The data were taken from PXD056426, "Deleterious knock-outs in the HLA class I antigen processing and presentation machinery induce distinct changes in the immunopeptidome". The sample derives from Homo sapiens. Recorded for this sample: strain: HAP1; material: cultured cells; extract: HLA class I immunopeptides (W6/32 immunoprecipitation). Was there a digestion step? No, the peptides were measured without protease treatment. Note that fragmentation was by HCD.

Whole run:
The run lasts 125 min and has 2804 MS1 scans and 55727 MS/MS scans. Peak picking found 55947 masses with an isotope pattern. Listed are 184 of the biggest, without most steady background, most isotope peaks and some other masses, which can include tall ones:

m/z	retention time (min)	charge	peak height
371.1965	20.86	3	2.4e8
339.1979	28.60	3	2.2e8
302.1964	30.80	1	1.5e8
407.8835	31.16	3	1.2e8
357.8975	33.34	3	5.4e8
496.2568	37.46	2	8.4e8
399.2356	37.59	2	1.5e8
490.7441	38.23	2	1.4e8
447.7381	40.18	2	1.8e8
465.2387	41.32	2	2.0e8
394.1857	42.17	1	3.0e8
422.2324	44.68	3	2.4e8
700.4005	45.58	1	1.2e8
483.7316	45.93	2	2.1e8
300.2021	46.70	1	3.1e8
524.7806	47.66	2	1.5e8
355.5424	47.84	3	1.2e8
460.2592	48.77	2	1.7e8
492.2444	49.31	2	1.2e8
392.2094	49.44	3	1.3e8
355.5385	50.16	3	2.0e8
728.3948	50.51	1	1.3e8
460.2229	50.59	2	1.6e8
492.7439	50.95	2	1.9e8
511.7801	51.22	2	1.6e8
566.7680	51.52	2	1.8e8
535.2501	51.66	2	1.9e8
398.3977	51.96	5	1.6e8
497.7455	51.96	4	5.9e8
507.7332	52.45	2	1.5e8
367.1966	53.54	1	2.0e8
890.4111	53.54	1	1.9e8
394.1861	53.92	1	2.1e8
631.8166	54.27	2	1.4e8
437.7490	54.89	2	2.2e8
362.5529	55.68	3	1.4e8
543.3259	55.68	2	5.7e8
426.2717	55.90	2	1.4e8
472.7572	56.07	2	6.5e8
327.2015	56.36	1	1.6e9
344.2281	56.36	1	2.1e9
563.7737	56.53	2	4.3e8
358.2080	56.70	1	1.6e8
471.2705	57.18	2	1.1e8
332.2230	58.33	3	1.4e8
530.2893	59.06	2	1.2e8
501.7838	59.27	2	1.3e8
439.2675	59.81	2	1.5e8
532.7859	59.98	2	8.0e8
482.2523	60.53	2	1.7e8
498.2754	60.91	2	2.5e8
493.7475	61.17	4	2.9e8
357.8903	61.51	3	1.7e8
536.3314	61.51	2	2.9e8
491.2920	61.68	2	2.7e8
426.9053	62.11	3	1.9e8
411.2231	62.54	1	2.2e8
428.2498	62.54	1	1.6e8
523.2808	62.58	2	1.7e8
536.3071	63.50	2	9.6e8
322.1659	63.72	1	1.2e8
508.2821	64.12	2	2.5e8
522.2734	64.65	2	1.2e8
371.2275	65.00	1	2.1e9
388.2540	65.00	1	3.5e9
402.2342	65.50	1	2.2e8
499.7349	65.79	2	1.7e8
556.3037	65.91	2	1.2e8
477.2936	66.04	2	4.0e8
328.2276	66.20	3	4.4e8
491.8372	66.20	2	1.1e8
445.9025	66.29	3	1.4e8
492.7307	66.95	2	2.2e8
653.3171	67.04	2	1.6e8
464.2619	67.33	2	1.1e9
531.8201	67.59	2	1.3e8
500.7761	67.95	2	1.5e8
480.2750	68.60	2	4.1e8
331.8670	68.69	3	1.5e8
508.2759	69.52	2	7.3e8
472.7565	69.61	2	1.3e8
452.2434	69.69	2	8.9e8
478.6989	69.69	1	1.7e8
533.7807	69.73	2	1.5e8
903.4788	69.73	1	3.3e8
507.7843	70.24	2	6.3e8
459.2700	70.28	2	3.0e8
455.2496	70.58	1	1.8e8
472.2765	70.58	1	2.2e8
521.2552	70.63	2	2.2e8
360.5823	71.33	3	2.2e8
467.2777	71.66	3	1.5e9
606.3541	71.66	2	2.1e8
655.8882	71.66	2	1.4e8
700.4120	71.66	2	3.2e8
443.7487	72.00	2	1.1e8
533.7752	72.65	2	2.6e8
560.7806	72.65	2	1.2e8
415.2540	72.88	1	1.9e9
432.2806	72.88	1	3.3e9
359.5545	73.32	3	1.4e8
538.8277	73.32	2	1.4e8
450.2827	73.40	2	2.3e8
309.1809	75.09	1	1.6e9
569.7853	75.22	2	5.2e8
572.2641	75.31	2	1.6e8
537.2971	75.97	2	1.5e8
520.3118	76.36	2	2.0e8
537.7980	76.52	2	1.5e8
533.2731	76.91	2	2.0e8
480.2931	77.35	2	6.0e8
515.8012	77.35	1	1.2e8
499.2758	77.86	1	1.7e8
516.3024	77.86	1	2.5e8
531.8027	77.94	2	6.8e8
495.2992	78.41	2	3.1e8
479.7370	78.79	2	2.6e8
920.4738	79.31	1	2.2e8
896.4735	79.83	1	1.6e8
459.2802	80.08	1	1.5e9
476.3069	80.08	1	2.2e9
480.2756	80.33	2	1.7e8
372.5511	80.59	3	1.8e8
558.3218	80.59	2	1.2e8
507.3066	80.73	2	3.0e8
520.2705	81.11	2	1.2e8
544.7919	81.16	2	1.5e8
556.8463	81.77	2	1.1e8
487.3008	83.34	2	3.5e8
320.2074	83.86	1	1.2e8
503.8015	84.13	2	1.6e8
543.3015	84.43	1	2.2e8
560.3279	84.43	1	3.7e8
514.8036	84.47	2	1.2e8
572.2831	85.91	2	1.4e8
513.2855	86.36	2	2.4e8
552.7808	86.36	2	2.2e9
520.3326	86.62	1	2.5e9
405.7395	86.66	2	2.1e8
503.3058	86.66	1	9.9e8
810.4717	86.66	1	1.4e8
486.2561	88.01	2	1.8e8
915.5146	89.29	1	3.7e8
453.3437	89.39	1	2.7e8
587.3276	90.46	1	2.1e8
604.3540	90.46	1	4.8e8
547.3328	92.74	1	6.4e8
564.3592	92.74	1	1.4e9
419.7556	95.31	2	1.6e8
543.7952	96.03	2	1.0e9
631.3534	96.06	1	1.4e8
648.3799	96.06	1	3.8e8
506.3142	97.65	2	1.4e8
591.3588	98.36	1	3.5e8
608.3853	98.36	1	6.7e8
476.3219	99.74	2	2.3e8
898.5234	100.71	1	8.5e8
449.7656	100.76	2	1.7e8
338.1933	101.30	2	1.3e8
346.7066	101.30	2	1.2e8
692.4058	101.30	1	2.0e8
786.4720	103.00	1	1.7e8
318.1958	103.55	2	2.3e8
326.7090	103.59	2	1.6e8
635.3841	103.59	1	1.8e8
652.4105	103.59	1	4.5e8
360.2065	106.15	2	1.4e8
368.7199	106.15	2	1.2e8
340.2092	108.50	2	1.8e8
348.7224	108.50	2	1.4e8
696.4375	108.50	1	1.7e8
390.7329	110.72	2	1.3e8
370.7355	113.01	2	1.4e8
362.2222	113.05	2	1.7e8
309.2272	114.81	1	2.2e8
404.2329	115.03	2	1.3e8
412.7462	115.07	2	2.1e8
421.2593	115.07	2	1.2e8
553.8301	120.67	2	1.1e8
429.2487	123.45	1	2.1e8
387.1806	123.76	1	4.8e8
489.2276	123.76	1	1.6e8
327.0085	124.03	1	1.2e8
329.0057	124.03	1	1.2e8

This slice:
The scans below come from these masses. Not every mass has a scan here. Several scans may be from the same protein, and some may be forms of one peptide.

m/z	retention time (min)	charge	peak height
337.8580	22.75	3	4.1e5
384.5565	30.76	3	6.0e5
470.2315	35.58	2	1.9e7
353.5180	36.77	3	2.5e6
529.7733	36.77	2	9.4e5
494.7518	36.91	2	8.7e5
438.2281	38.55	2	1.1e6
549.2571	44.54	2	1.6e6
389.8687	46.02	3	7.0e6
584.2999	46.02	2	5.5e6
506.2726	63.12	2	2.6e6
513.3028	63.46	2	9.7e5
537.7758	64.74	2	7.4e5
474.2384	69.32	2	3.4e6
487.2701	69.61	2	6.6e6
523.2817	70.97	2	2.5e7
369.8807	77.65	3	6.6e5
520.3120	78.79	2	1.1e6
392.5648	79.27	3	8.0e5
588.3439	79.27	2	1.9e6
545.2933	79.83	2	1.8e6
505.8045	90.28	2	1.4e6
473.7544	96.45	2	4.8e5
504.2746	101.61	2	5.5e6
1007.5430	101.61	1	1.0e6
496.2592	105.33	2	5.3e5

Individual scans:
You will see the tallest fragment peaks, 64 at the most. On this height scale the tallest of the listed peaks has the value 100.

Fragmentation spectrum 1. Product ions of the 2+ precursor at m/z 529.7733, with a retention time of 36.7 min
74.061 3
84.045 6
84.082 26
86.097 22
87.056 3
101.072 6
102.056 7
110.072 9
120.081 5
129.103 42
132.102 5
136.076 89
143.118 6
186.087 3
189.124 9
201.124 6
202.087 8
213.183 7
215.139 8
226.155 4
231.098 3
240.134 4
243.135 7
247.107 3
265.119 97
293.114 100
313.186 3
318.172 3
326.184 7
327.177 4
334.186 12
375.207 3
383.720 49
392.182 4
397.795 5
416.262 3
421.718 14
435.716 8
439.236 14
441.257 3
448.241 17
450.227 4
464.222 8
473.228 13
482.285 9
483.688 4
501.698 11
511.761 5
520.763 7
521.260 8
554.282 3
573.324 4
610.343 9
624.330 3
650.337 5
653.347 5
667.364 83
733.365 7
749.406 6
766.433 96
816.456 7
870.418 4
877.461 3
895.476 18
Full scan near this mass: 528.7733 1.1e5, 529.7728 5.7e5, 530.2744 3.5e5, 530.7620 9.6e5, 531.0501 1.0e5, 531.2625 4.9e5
Hits:
  YEVGQRHGL	99%
Ion assignments: y1 (132.102) | y2 (189.124) | y3 (326.184) | y4 (482.285) | y5 (610.343) | y6 (667.364) | y6^2+ (334.186) | y7 (766.433) | y7^2+ (383.720) | y8 (895.476) | y8^2+ (448.241) | b2 (293.114) | b3 (392.182) | b6 (733.365) | b7 (870.418) | b7^2+ (435.716) | b8^2+ (464.222) | y6-NH3 (650.337) | y7-NH3 (749.406) | y7-NH3^2+ (375.207) | y8-H2O (877.461) | y8-H2O^2+ (439.236) | a2 (265.119) | p-H2O^2+ (520.763) | p-NH3^2+ (521.260) | int GQ (186.087) | int VGQR (441.257) | imm(E-H2O) (84.045) | imm(L/I) (86.097) | imm(Q) (101.072) | imm(E) (102.056) | imm(H) (110.072) | imm(Y) (136.076)

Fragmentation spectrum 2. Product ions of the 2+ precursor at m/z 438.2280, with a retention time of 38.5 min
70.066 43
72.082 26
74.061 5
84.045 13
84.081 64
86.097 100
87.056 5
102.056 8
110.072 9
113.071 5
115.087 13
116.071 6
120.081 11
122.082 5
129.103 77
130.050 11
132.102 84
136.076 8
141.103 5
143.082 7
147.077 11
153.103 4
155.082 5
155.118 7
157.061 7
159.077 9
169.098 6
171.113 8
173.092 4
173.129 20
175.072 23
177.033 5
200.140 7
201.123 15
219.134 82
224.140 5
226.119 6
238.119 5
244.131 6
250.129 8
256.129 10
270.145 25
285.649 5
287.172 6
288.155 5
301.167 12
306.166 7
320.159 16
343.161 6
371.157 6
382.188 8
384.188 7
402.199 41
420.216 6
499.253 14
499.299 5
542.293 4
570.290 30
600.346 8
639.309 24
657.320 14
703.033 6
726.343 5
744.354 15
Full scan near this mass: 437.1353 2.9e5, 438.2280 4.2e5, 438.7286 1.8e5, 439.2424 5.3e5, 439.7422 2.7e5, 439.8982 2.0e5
Hits:
  KASDPASSL	99%
Ion assignments: y1 (132.102) | y2 (219.134) | y3 (306.166) | b2 (200.140) | b3 (287.172) | b4 (402.199) | b5 (499.253) | b5^2+ (250.129) | b6 (570.290) | b6^2+ (285.649) | b7 (657.320) | b8 (744.354) | y2-H2O (201.123) | y3-H2O (288.155) | b3-NH3 (270.145) | b4-H2O (384.188) | b7-H2O (639.309) | b7-H2O^2+ (320.159) | b8-H2O (726.343) | a6 (542.293) | int PA-CO (141.103) | int SS-CO (147.077) | int SS-H2O (157.061) | int AS (159.077) | int PA (169.098) | int SS (175.072) | int PAS-H2O (238.119) | int PAS (256.129) | int PASS (343.161) | int ASDP (371.157) | imm(P) (70.066) | imm(K-NH3) (84.081) | imm(L/I) (86.097)

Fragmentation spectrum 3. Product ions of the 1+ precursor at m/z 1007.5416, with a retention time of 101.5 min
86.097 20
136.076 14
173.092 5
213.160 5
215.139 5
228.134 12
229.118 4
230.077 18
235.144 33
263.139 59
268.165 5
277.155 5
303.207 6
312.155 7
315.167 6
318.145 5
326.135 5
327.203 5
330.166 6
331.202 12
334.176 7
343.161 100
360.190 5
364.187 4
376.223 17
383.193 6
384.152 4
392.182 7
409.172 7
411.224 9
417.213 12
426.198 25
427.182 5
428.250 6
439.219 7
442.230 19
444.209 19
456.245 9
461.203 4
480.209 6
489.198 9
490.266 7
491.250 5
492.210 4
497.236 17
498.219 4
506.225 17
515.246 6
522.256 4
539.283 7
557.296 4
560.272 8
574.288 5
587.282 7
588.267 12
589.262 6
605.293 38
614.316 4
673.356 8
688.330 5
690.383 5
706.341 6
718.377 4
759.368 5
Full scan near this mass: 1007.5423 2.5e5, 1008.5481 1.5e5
Hits:
  YVINDLTAV	95%
Ion assignments: b2 (263.139) | b3 (376.223) | b4 (490.266) | b5 (605.293) | b6 (718.377) | y6-H2O (614.316) | b5-H2O (587.282) | b5-NH3 (588.267) | a2 (235.144) | a6 (690.383) | int DLT-H2O (312.155) | int VIN (327.203) | int DLT (330.166) | int IND (343.161) | int VIND (442.230) | int NDLT (444.209) | int INDL (456.245) | imm(L/I) (86.097) | imm(Y) (136.076)

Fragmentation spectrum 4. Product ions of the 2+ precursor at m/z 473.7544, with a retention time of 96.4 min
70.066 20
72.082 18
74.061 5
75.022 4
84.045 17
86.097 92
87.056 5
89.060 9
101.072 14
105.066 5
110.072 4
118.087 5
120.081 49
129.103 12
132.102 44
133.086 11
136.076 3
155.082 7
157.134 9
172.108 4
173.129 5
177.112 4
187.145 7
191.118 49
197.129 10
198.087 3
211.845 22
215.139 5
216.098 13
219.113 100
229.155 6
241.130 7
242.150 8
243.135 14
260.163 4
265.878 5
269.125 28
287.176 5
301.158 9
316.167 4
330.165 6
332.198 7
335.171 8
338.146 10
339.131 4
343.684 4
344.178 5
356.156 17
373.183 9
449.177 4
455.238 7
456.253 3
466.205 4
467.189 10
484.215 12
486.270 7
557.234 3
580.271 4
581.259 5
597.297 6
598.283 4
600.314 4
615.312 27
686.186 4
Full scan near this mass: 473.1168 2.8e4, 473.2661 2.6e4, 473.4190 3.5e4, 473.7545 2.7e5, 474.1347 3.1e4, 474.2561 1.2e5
Hits:
  FALPGNSQL	99%
Ion assignments: y1 (132.102) | y2 (260.163) | y6 (615.312) | b2 (219.113) | b3 (332.198) | b5 (486.270) | b6 (600.314) | y2-H2O (242.150) | y2-NH3 (243.135) | y3-NH3 (330.165) | y6-H2O (597.297) | y6-NH3 (598.283) | a2 (191.118) | int PG (155.082) | int SQ-H2O (198.087) | int SQ (216.098) | int PGN (269.125) | int PGNS (356.156) | int PGNSQ (484.215) | imm(P) (70.066) | imm(Q-NH3) (84.045) | imm(L/I) (86.097) | imm(N) (87.056) | imm(Q) (101.072) | imm(F) (120.081)

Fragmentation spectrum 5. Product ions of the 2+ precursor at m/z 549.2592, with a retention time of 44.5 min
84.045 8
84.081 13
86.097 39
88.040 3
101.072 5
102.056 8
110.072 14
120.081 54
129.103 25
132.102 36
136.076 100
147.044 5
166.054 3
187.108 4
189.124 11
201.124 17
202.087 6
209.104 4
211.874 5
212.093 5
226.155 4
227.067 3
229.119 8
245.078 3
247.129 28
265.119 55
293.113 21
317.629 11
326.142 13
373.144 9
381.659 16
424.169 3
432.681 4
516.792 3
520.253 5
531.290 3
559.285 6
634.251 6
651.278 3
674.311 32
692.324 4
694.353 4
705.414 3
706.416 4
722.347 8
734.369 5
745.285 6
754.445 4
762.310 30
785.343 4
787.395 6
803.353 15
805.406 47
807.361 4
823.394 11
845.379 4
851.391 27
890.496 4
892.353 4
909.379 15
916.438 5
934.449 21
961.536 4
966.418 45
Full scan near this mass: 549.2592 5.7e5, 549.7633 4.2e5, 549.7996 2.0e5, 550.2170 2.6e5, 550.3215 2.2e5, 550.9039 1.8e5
Hits:
  YEARTTEDL	99%
Ion assignments: y1 (132.102) | y2 (247.129) | y6 (734.369) | y7 (805.406) | y8 (934.449) | b2 (293.113) | b4 (520.253) | b6 (722.347) | b7 (851.391) | b8 (966.418) | y2-H2O (229.119) | y7-H2O (787.395) | y8-H2O (916.438) | a2 (265.119) | a6 (694.353) | a7 (823.394) | int ED-H2O (227.067) | int ED (245.078) | imm(E-H2O) (84.045) | imm(L/I) (86.097) | imm(D) (88.040) | imm(E) (102.056) | imm(Y) (136.076)

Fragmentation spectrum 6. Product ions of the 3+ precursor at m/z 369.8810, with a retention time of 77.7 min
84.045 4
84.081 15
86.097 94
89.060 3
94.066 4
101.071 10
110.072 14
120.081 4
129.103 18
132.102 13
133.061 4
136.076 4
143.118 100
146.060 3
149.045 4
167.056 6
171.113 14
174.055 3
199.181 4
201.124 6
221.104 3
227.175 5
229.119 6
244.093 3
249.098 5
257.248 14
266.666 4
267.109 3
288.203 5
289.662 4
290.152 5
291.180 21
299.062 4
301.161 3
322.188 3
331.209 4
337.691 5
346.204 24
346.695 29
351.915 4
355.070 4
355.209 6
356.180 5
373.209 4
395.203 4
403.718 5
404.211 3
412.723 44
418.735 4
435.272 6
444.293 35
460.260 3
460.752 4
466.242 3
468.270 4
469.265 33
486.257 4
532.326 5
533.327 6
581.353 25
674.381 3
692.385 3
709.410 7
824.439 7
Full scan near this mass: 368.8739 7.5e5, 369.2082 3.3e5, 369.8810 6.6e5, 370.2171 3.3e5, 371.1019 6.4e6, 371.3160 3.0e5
Hits:
  GLLDQHGVRL	99%
Ion assignments: y1 (132.102) | y2 (288.203) | y4 (444.293) | y5 (581.353) | y5^2+ (291.180) | y6 (709.410) | y6^2+ (355.209) | y7 (824.439) | y7^2+ (412.723) | y8^2+ (469.265) | b2 (171.113) | y6-NH3 (692.385) | y6-NH3^2+ (346.695) | y7-H2O^2+ (403.718) | y7-NH3^2+ (404.211) | y8-H2O^2+ (460.260) | y8-NH3^2+ (460.752) | a2 (143.118) | int LL-CO (199.181) | int LD-CO (201.124) | int LL (227.175) | int LD (229.119) | int DQ (244.093) | imm(Q-NH3) (84.045) | imm(L/I) (86.097) | imm(Q) (101.071) | imm(H) (110.072)

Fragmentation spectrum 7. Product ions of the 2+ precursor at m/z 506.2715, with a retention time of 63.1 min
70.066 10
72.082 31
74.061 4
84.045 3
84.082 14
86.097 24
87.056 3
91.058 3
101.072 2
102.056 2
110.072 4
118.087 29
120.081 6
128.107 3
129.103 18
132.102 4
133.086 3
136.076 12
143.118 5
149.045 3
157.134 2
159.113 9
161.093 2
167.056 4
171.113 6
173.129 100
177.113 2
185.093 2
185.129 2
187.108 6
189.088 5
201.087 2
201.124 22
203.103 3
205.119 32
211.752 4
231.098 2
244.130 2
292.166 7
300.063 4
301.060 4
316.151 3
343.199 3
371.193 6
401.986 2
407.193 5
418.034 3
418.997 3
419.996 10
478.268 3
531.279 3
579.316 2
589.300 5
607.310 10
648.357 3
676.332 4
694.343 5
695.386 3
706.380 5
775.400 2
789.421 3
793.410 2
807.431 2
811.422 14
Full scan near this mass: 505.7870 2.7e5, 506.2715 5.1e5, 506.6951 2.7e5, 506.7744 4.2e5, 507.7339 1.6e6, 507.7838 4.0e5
Hits:
  SIYKDVTSV	99%
Ion assignments: y1 (118.087) | y2 (205.119) | y6 (648.357) | y7 (811.422) | b2 (201.124) | b5 (607.310) | b6 (706.380) | b7 (807.431) | y2-H2O (187.108) | y7-H2O (793.410) | b5-H2O (589.300) | b7-H2O (789.421) | a2 (173.129) | a5 (579.316) | int TS-CO (161.093) | int TS (189.088) | int KD (244.130) | int YK (292.166) | int DVT (316.151) | int KDV (343.199) | int YKD (407.193) | imm(V) (72.082) | imm(T) (74.061) | imm(K-NH3) (84.082) | imm(L/I) (86.097) | imm(Y) (136.076)

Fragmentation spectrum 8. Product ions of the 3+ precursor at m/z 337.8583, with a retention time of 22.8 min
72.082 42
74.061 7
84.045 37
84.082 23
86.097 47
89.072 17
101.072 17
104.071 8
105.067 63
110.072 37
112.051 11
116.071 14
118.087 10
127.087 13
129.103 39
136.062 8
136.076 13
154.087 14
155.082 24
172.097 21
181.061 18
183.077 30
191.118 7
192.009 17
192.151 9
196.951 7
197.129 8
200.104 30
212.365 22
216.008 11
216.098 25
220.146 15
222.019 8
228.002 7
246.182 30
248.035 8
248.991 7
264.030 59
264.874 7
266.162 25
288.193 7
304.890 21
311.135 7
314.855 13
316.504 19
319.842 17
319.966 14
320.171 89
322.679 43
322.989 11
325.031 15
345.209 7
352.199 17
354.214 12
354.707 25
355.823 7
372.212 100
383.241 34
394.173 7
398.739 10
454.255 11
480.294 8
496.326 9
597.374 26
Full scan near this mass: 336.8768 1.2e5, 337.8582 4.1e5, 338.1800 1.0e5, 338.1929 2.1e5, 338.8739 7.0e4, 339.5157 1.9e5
Hits:
  SQAQTLHKV	99%
Ion assignments: y1 (118.087) | y2 (246.182) | y3 (383.241) | y4 (496.326) | y5 (597.374) | y7^2+ (398.739) | y7^3+ (266.162) | b2 (216.098) | y6-H2O^2+ (354.214) | y6-NH3^2+ (354.707) | y8-NH3^2+ (454.255) | int TLH (352.199) | int TLHK (480.294) | imm(V) (72.082) | imm(T) (74.061) | imm(Q-NH3) (84.045) | imm(K-NH3) (84.082) | imm(L/I) (86.097) | imm(Q) (101.072) | imm(H) (110.072)

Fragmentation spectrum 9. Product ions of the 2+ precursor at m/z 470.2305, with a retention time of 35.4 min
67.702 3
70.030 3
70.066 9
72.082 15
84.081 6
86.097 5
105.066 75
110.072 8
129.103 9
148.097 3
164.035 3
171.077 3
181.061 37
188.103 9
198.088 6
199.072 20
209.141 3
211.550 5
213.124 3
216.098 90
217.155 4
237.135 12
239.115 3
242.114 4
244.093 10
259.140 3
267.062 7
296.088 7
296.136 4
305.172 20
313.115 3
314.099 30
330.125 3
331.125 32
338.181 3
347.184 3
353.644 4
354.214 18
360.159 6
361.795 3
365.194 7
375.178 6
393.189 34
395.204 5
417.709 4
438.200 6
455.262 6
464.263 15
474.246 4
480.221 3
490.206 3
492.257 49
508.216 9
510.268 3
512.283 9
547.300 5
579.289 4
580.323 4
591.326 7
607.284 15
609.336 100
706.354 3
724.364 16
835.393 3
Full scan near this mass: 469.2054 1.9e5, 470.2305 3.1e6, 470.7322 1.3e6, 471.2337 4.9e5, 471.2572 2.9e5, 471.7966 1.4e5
Hits:
  SQDPGTHVV	99%
Ion assignments: y2 (217.155) | y3 (354.214) | y4 (455.262) | y5 (512.283) | y6 (609.336) | y6^2+ (305.172) | y7 (724.364) | b2 (216.098) | b3 (331.125) | y6-H2O (591.326) | y7-H2O (706.354) | y8-NH3 (835.393) | y8-H2O^2+ (417.709) | b2-H2O (198.088) | b2-NH3 (199.072) | b3-H2O (313.115) | b3-NH3 (314.099) | b7-NH3^2+ (353.644) | a2 (188.103) | int HV-CO (209.141) | int HV (237.135) | int TH (239.115) | int QD (244.093) | int GTH (296.136) | int THV (338.181) | int PGTH (393.189) | int GTHV (395.204) | int PGTHV (492.257) | imm(P) (70.066) | imm(V) (72.082) | imm(H) (110.072)

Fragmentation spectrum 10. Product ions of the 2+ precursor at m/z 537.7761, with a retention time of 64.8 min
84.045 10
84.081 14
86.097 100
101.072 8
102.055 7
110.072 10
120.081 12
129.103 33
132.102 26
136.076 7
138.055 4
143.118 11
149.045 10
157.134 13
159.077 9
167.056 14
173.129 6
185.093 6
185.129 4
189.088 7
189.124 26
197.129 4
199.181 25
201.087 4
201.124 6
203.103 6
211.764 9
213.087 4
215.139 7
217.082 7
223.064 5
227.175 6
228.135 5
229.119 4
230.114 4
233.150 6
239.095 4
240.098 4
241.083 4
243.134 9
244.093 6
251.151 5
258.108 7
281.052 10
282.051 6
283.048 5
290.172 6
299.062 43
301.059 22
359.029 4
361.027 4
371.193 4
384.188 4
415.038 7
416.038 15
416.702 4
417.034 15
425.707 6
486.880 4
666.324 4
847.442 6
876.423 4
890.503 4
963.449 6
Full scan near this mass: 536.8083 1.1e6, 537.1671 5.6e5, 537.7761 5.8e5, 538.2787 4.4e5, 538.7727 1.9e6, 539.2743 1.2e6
Hits:
  QEINAQTTGL	98%
Ion assignments: y1 (132.102) | y2 (189.124) | y3 (290.172) | b2 (258.108) | b3 (371.193) | b2-H2O (240.098) | b2-NH3 (241.083) | b6-H2O (666.324) | a1 (101.072) | a2 (230.114) | imm(E-H2O) (84.045) | imm(L/I) (86.097) | imm(E) (102.055)

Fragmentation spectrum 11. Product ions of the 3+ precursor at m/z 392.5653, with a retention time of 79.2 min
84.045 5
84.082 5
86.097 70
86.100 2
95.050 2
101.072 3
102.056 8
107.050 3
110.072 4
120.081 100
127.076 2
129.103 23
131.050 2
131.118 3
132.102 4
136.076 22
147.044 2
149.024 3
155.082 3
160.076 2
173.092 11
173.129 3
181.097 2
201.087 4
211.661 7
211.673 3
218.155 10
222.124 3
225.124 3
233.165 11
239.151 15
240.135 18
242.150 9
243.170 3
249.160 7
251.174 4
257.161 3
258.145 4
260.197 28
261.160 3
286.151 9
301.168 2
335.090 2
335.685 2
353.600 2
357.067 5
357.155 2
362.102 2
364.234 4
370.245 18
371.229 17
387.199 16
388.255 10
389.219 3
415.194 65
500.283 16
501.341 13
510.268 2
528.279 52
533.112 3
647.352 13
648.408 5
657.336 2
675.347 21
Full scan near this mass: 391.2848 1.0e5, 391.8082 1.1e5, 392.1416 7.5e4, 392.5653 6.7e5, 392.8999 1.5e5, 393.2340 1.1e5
Hits:
  REELFIQKL	99%
Ion assignments: y1 (132.102) | y2 (260.197) | y3 (388.255) | y4 (501.341) | y4^2+ (251.174) | y5 (648.408) | b2 (286.151) | b3 (415.194) | b4 (528.279) | b5 (675.347) | y2-NH3 (243.170) | y3-H2O (370.245) | y3-NH3 (371.229) | b4-H2O (510.268) | b5-H2O (657.336) | a3 (387.199) | a4 (500.283) | a5 (647.352) | int LF-CO (233.165) | int IQ (242.150) | int QK (257.161) | int LF (261.160) | int FIQ (389.219) | imm(E-H2O) (84.045) | imm(K-NH3) (84.082) | imm(L/I) (86.097) | imm(Q) (101.072) | imm(E) (102.056) | imm(F) (120.081)

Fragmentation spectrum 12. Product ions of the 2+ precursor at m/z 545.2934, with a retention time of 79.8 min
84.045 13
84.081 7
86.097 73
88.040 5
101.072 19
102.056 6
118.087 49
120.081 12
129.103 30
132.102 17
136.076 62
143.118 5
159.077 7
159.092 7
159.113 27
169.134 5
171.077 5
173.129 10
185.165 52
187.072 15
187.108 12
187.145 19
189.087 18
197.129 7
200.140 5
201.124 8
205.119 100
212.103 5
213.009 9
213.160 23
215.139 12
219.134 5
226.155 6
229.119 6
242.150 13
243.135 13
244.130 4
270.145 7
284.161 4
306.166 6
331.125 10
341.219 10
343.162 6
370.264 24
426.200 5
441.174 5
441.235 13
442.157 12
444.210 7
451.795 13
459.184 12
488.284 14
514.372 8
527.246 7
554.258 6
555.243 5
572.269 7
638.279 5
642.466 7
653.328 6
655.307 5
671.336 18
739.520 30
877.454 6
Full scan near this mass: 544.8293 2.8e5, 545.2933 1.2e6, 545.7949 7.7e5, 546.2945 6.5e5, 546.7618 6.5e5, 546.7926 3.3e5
Hits:
  VLQTNDLTSV	99%
Ion assignments: y1 (118.087) | y2 (205.119) | y3 (306.166) | b2 (213.160) | b3 (341.219) | b6 (671.336) | y2-H2O (187.108) | b6-H2O (653.328) | a2 (185.165) | int TND (331.125) | int NDL (343.162) | int TNDL (444.210) | int QTND (459.184) | imm(Q-NH3) (84.045) | imm(L/I) (86.097) | imm(D) (88.040) | imm(Q) (101.072)

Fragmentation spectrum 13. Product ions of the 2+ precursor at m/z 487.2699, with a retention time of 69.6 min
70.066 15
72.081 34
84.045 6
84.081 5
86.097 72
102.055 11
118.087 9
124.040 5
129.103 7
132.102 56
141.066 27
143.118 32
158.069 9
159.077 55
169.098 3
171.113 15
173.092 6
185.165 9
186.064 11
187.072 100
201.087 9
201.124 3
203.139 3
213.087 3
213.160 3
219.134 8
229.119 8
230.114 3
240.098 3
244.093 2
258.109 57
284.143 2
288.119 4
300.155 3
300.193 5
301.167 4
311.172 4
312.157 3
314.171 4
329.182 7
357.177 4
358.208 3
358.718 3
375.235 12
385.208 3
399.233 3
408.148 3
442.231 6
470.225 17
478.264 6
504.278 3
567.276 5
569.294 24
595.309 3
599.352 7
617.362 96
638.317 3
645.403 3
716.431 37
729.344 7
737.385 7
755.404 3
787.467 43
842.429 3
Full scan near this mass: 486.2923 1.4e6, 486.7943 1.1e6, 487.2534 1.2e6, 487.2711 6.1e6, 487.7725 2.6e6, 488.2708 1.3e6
Hits:
  GEAVELRSL	99%
Ion assignments: y1 (132.102) | y2 (219.134) | y3 (375.235) | y5 (617.362) | y6 (716.431) | y6^2+ (358.718) | y7 (787.467) | b2 (187.072) | b3 (258.109) | b4 (357.177) | b7 (755.404) | b8 (842.429) | y2-H2O (201.124) | y3-NH3 (358.208) | y5-H2O (599.352) | b3-H2O (240.098) | a2 (159.077) | a3 (230.114) | a4 (329.182) | p-H2O^2+ (478.264) | int AV-CO (143.118) | int AV (171.113) | int EA-CO (173.092) | int EA (201.087) | int VE (229.119) | int EAV (300.155) | int ELR (399.233) | imm(V) (72.081) | imm(E-H2O) (84.045) | imm(L/I) (86.097) | imm(E) (102.055)

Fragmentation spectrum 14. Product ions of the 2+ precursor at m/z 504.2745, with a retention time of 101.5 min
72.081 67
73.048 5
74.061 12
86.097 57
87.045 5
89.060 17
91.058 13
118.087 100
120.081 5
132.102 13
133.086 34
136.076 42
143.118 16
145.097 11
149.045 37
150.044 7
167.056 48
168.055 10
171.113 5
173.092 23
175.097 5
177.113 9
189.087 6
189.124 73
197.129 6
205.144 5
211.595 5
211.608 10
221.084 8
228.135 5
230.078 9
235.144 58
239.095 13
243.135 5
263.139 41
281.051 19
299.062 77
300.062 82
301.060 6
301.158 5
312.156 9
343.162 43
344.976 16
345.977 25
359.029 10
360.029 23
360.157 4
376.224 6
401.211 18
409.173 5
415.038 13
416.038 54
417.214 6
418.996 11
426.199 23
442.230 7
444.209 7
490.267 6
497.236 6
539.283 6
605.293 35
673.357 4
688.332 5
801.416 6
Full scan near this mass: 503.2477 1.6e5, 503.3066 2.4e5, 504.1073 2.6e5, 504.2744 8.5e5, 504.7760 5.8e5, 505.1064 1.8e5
The same neutral mass as scan 3, at another charge and at about the same time. Recurring here: scan 3's b2, b3, b4 and b5.
Hits:
  YVINDLTAV	99%
Ion assignments: y1 (118.087) | y2 (189.124) | b2 (263.139) | b3 (376.224) | b4 (490.267) | b5 (605.293) | y2-H2O (171.113) | b7-H2O (801.416) | a2 (235.144) | int IND (343.162) | int VIND (442.230) | int NDLT (444.209) | imm(V) (72.081) | imm(T) (74.061) | imm(L/I) (86.097) | imm(Y) (136.076)

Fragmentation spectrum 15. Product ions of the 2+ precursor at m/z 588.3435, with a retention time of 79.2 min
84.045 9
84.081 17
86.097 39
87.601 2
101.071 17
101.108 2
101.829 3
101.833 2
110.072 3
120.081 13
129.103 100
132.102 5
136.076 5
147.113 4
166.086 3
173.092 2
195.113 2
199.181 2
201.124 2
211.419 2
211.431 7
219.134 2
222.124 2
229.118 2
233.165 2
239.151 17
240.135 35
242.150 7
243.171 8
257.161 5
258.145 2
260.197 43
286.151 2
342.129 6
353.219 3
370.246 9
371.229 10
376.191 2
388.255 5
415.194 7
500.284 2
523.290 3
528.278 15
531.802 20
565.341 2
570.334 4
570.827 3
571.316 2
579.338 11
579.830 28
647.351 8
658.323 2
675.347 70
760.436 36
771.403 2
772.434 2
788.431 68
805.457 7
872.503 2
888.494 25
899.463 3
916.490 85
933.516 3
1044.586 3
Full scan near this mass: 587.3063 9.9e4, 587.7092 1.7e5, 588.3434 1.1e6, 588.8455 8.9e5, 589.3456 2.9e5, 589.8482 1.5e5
Same neutral mass as scan 11, in a different charge state and at about the same time. The peaks in common include scan 11's b2, b3, b4, b5, y1, y2 and y3.
Hits:
  REELFIQKL	99%
Ion assignments: y1 (132.102) | y2 (260.197) | y3 (388.255) | b2 (286.151) | b3 (415.194) | b4 (528.278) | b5 (675.347) | b6 (788.431) | b7 (916.490) | b8 (1044.586) | y2-NH3 (243.171) | y3-H2O (370.246) | y3-NH3 (371.229) | b5-NH3 (658.323) | b6-NH3 (771.403) | b7-NH3 (899.463) | a4 (500.284) | a5 (647.351) | a6 (760.436) | a7 (888.494) | p-H2O^2+ (579.338) | p-NH3^2+ (579.830) | int IQ (242.150) | int QK (257.161) | imm(E-H2O) (84.045) | imm(K-NH3) (84.081) | imm(L/I) (86.097) | imm(Q) (101.071) | imm(K) (101.108) | imm(F) (120.081)

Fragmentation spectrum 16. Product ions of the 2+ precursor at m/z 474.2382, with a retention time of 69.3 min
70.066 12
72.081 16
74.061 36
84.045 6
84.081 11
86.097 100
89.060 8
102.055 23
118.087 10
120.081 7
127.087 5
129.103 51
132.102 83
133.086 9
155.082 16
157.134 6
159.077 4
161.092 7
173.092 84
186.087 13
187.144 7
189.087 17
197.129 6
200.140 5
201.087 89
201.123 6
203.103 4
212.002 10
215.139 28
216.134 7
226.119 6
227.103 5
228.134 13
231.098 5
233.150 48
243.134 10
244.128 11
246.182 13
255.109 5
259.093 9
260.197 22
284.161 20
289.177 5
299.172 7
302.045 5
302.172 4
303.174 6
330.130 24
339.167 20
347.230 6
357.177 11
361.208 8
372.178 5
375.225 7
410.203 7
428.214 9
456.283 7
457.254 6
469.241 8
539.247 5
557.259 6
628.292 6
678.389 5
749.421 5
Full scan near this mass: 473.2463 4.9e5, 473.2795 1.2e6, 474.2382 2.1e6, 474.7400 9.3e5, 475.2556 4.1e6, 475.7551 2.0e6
Hits:
  AEELNASTL	99%
Ion assignments: y1 (132.102) | y2 (233.150) | b2 (201.087) | b3 (330.130) | b5 (557.259) | b6 (628.292) | y2-H2O (215.139) | y3-H2O (302.172) | b5-H2O (539.247) | a2 (173.092) | int AS (159.077) | int ST-CO (161.092) | int NA (186.087) | int ST (189.087) | int LN-CO (200.140) | int LN (228.134) | int EE-CO (231.098) | int EL (243.134) | int EE (259.093) | int LNA (299.172) | int ELN-H2O (339.167) | int ELN (357.177) | int EEL (372.178) | int ELNA (428.214) | imm(T) (74.061) | imm(E-H2O) (84.045) | imm(L/I) (86.097) | imm(E) (102.055)

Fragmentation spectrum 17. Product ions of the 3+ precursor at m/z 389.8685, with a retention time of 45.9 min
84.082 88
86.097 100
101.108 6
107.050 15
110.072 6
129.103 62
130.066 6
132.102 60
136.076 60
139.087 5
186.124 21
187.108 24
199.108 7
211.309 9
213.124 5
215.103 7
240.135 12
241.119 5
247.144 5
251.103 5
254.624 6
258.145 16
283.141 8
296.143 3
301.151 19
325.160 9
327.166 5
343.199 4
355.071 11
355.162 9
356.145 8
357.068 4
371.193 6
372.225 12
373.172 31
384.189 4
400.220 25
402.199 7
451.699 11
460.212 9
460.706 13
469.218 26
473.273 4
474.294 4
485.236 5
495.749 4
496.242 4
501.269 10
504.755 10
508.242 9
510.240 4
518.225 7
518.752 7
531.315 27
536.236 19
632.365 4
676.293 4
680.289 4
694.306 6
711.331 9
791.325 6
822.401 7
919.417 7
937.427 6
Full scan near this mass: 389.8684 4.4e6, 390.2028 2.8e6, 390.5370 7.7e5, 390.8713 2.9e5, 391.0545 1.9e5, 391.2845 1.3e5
Hits:
  KEDYTGKDVL	99%
Ion assignments: y1 (132.102) | y4 (474.294) | y5 (531.315) | y6 (632.365) | b2 (258.145) | b3 (373.172) | b4 (536.236) | b6 (694.306) | b7 (822.401) | b8 (937.427) | b8^2+ (469.218) | b9^2+ (518.752) | b2-H2O (240.135) | b2-NH3 (241.119) | b3-H2O (355.162) | b3-NH3 (356.145) | b4-H2O (518.225) | b6-H2O (676.293) | b8-H2O (919.417) | b8-H2O^2+ (460.212) | b8-NH3^2+ (460.706) | b9-NH3^2+ (510.240) | a1 (101.108) | a4 (508.242) | int GK (186.124) | int DV-CO (187.108) | int DV (215.103) | int GKD (301.151) | int KDV (343.199) | int GKDV (400.220) | int TGKD (402.199) | imm(K-NH3) (84.082) | imm(L/I) (86.097) | imm(Y) (136.076)

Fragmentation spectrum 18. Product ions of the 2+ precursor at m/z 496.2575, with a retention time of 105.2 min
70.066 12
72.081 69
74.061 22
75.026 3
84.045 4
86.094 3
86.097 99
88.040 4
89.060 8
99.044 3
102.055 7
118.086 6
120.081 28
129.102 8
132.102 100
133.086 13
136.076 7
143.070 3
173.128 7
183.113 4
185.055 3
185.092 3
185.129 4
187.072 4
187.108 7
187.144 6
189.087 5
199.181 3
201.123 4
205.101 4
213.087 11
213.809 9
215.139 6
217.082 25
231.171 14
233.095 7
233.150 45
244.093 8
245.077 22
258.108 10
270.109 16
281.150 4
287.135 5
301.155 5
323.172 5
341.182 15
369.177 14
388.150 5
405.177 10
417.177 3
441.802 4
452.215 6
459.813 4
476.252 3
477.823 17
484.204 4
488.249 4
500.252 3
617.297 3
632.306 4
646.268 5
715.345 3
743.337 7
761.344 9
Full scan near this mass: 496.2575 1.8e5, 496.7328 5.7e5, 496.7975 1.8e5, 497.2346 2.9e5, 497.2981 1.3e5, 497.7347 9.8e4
Hits:
  QEFLGGEVL	95%
Ion assignments: y1 (132.102) | y2 (231.171) | b2 (258.108) | b3 (405.177) | b6 (632.306) | b7 (761.344) | b3-NH3 (388.150) | b4-H2O (500.252) | b7-H2O (743.337) | int GE (187.072) | int GGE (244.093) | imm(V) (72.081) | imm(E-H2O) (84.045) | imm(L/I) (86.097) | imm(E) (102.055) | imm(F) (120.081)

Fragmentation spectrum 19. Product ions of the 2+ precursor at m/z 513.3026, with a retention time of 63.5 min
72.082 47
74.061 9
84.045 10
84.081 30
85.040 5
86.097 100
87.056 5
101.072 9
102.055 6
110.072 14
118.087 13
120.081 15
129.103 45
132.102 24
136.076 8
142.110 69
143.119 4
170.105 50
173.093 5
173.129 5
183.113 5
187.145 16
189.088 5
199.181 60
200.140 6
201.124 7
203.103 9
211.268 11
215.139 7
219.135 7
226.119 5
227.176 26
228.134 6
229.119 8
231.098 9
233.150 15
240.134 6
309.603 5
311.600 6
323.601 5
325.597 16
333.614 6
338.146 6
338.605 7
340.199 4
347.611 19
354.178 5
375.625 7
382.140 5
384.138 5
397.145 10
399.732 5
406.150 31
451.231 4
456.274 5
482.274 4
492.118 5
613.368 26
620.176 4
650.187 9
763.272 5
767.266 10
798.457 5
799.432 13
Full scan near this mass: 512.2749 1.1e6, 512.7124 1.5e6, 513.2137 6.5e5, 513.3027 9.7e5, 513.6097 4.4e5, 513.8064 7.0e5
Hits:
  LLADPQQKI	85%
Ion assignments: y1 (132.102) | y5 (613.368) | y7 (799.432) | b2 (227.176) | a2 (199.181) | int PQQ (354.178) | int PQQK (482.274) | imm(Q-NH3) (84.045) | imm(K-NH3) (84.081) | imm(L/I) (86.097) | imm(Q) (101.072)

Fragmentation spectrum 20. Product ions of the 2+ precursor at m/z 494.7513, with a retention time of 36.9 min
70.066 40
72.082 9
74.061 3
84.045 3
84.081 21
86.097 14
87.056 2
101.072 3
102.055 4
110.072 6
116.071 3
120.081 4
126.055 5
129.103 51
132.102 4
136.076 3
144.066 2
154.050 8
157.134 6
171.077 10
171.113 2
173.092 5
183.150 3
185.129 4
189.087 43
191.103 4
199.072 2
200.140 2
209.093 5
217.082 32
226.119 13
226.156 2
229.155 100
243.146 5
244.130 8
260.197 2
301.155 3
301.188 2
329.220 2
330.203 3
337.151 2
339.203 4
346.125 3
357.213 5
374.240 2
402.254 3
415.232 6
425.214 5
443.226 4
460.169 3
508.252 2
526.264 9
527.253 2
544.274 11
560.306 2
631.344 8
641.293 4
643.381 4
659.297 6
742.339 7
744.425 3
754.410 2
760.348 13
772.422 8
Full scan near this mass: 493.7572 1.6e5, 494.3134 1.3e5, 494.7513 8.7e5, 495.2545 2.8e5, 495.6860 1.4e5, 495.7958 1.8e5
Hits:
  SEENKATPL	99%
Ion assignments: y1 (132.102) | y2 (229.155) | y3 (330.203) | y6 (643.381) | y7 (772.422) | b2 (217.082) | b3 (346.125) | b4 (460.169) | b6 (659.297) | b7 (760.348) | y7-H2O (754.410) | b2-H2O (199.072) | b6-H2O (641.293) | b7-H2O (742.339) | a2 (189.087) | int AT (173.092) | int KA (200.140) | int NK (243.146) | int KAT (301.188) | int NKAT (415.232) | int ENKA (443.226) | imm(P) (70.066) | imm(T) (74.061) | imm(E-H2O) (84.045) | imm(K-NH3) (84.081) | imm(L/I) (86.097) | imm(N) (87.056) | imm(E) (102.055)

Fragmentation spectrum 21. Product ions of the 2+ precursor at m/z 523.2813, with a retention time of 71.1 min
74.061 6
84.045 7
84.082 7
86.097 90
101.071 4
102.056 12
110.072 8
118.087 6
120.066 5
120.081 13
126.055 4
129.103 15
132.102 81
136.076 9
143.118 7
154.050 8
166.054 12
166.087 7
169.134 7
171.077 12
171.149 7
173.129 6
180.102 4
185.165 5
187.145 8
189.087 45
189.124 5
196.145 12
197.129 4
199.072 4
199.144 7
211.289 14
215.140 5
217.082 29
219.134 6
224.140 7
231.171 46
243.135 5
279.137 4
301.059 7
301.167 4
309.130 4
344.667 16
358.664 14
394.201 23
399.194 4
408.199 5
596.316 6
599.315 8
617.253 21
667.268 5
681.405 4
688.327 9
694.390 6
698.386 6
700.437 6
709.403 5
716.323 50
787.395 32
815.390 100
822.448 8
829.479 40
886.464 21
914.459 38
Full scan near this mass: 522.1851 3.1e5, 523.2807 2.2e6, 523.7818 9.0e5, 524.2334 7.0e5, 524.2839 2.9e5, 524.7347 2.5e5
Hits:
  SEEDRVVVI	99%
Ion assignments: y1 (132.102) | y2 (231.171) | y6 (700.437) | y7 (829.479) | b2 (217.082) | b5 (617.253) | b5^2+ (309.130) | b6 (716.323) | b6^2+ (358.664) | b7 (815.390) | b7^2+ (408.199) | b8 (914.459) | b2-H2O (199.072) | b7-H2O^2+ (399.194) | a2 (189.087) | a6 (688.327) | a7 (787.395) | a8 (886.464) | int VV-CO (171.149) | int VV (199.144) | imm(E-H2O) (84.045) | imm(L/I) (86.097) | imm(E) (102.056)

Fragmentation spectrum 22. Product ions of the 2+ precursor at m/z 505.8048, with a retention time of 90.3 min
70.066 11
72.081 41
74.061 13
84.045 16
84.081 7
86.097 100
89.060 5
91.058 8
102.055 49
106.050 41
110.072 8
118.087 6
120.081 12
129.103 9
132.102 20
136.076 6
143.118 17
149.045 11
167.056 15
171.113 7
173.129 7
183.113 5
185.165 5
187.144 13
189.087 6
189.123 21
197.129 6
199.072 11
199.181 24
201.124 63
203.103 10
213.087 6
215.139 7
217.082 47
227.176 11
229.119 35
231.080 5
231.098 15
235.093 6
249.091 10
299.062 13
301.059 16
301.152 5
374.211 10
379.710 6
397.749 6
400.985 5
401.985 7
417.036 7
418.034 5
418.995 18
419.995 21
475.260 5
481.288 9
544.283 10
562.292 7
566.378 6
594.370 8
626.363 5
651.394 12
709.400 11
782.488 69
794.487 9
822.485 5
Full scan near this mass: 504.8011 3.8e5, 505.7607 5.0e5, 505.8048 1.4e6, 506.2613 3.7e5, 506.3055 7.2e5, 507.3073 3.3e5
Hits:
  VEPRINIGL	95%
Ion assignments: y1 (132.102) | y2 (189.123) | y7 (782.488) | b2 (229.119) | b6 (709.400) | b7 (822.485) | y2-H2O (171.113) | a2 (201.124) | a7 (794.487) | int PRIN (481.288) | int PRINI (594.370) | int PRINIG (651.394) | imm(P) (70.066) | imm(V) (72.081) | imm(E-H2O) (84.045) | imm(L/I) (86.097) | imm(E) (102.055)

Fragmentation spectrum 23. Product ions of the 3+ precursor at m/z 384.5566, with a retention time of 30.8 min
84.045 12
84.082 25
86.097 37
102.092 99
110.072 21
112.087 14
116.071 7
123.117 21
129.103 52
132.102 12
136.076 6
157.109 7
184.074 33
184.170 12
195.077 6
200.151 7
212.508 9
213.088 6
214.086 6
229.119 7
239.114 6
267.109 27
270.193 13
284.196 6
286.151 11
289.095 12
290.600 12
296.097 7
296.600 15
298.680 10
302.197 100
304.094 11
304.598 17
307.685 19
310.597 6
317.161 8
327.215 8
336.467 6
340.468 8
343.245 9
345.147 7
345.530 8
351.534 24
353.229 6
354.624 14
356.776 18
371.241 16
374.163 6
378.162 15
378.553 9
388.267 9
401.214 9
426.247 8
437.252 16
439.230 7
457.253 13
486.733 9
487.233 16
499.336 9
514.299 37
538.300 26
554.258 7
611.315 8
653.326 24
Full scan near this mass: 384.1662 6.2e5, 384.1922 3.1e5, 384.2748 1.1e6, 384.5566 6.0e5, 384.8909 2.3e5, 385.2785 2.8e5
Hits:
  RLTKDTYRV	99%
Ion assignments: y3 (437.252) | y4 (538.300) | y5 (653.326) | b2 (270.193) | b3 (371.241) | b4 (499.336) | b5^2+ (307.685) | b3-H2O (353.229) | b5-H2O^2+ (298.680) | a3 (343.245) | p-H2O^3+ (378.553) | imm(K-NH3) (84.082) | imm(L/I) (86.097) | imm(R-NH3) (112.087) | imm(Y) (136.076)

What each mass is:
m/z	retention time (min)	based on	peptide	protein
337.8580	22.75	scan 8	SQAQTLHKV	CEP95
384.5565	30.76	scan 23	RLTKDTYRV	CYB5RL
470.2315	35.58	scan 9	SQDPGTHVV	NOL11
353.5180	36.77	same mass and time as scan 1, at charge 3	YEVGQRHGL	VARS1
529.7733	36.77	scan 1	YEVGQRHGL	VARS1
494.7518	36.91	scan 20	SEENKATPL	ACAP2
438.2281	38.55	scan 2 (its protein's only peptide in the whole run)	KASDPASSL	REPS1 (rests on one peptide)
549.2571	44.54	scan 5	YEARTTEDL	YES1
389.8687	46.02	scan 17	KEDYTGKDVL	SMS
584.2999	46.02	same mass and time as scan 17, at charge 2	KEDYTGKDVL	SMS
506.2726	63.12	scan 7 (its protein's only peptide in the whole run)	SIYKDVTSV	PDP2 (rests on one peptide)
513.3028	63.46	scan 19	LLADPQQKI	NOL11
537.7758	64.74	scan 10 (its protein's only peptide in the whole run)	QEINAQTTGL	CRADD (rests on one peptide)
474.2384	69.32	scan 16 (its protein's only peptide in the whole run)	AEELNASTL	ANKFY1 (rests on one peptide)
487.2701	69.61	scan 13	GEAVELRSL	PRXL2B
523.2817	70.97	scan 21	SEEDRVVVI	TXNL4A
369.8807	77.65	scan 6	GLLDQHGVRL	PRXL2B
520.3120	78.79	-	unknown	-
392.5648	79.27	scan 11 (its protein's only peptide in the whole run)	REELFIQKL	PPP2R5D (rests on one peptide)
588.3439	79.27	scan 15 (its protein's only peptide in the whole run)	REELFIQKL	PPP2R5D (rests on one peptide)
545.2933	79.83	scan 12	VLQTNDLTSV	MCRS1
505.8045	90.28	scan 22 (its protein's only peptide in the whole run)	VEPRINIGL	TRERF1 (rests on one peptide)
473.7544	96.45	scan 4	FALPGNSQL	CYB5RL
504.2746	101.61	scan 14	YVINDLTAV	SMS
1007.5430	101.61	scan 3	YVINDLTAV	SMS
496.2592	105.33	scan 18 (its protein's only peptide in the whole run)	QEFLGGEVL	MYO19 (rests on one peptide)

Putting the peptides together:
- Scans 3, 14 and 17: 2 peptides of Spermine synthase (SMS, P52788). These scans cover residues 186-195 and 272-280 of its 366 residues.
- Scans 4 and 23: 2 peptides of NADH-cytochrome b5 reductase-like (CYB5RL, Q6IPT4). These scans cover residues 87-95 and 97-105 of its 315 residues.
- Scans 6 and 13: 2 peptides of Prostamide/prostaglandin F synthase (PRXL2B, Q8TBF2). These scans cover residues 20-28 and 59-68 of its 198 residues.
- Scans 9 and 19: 2 peptides of Nucleolar protein 11 (NOL11, Q9H8H0). These scans cover residues 135-143 and 348-356 of its 719 residues.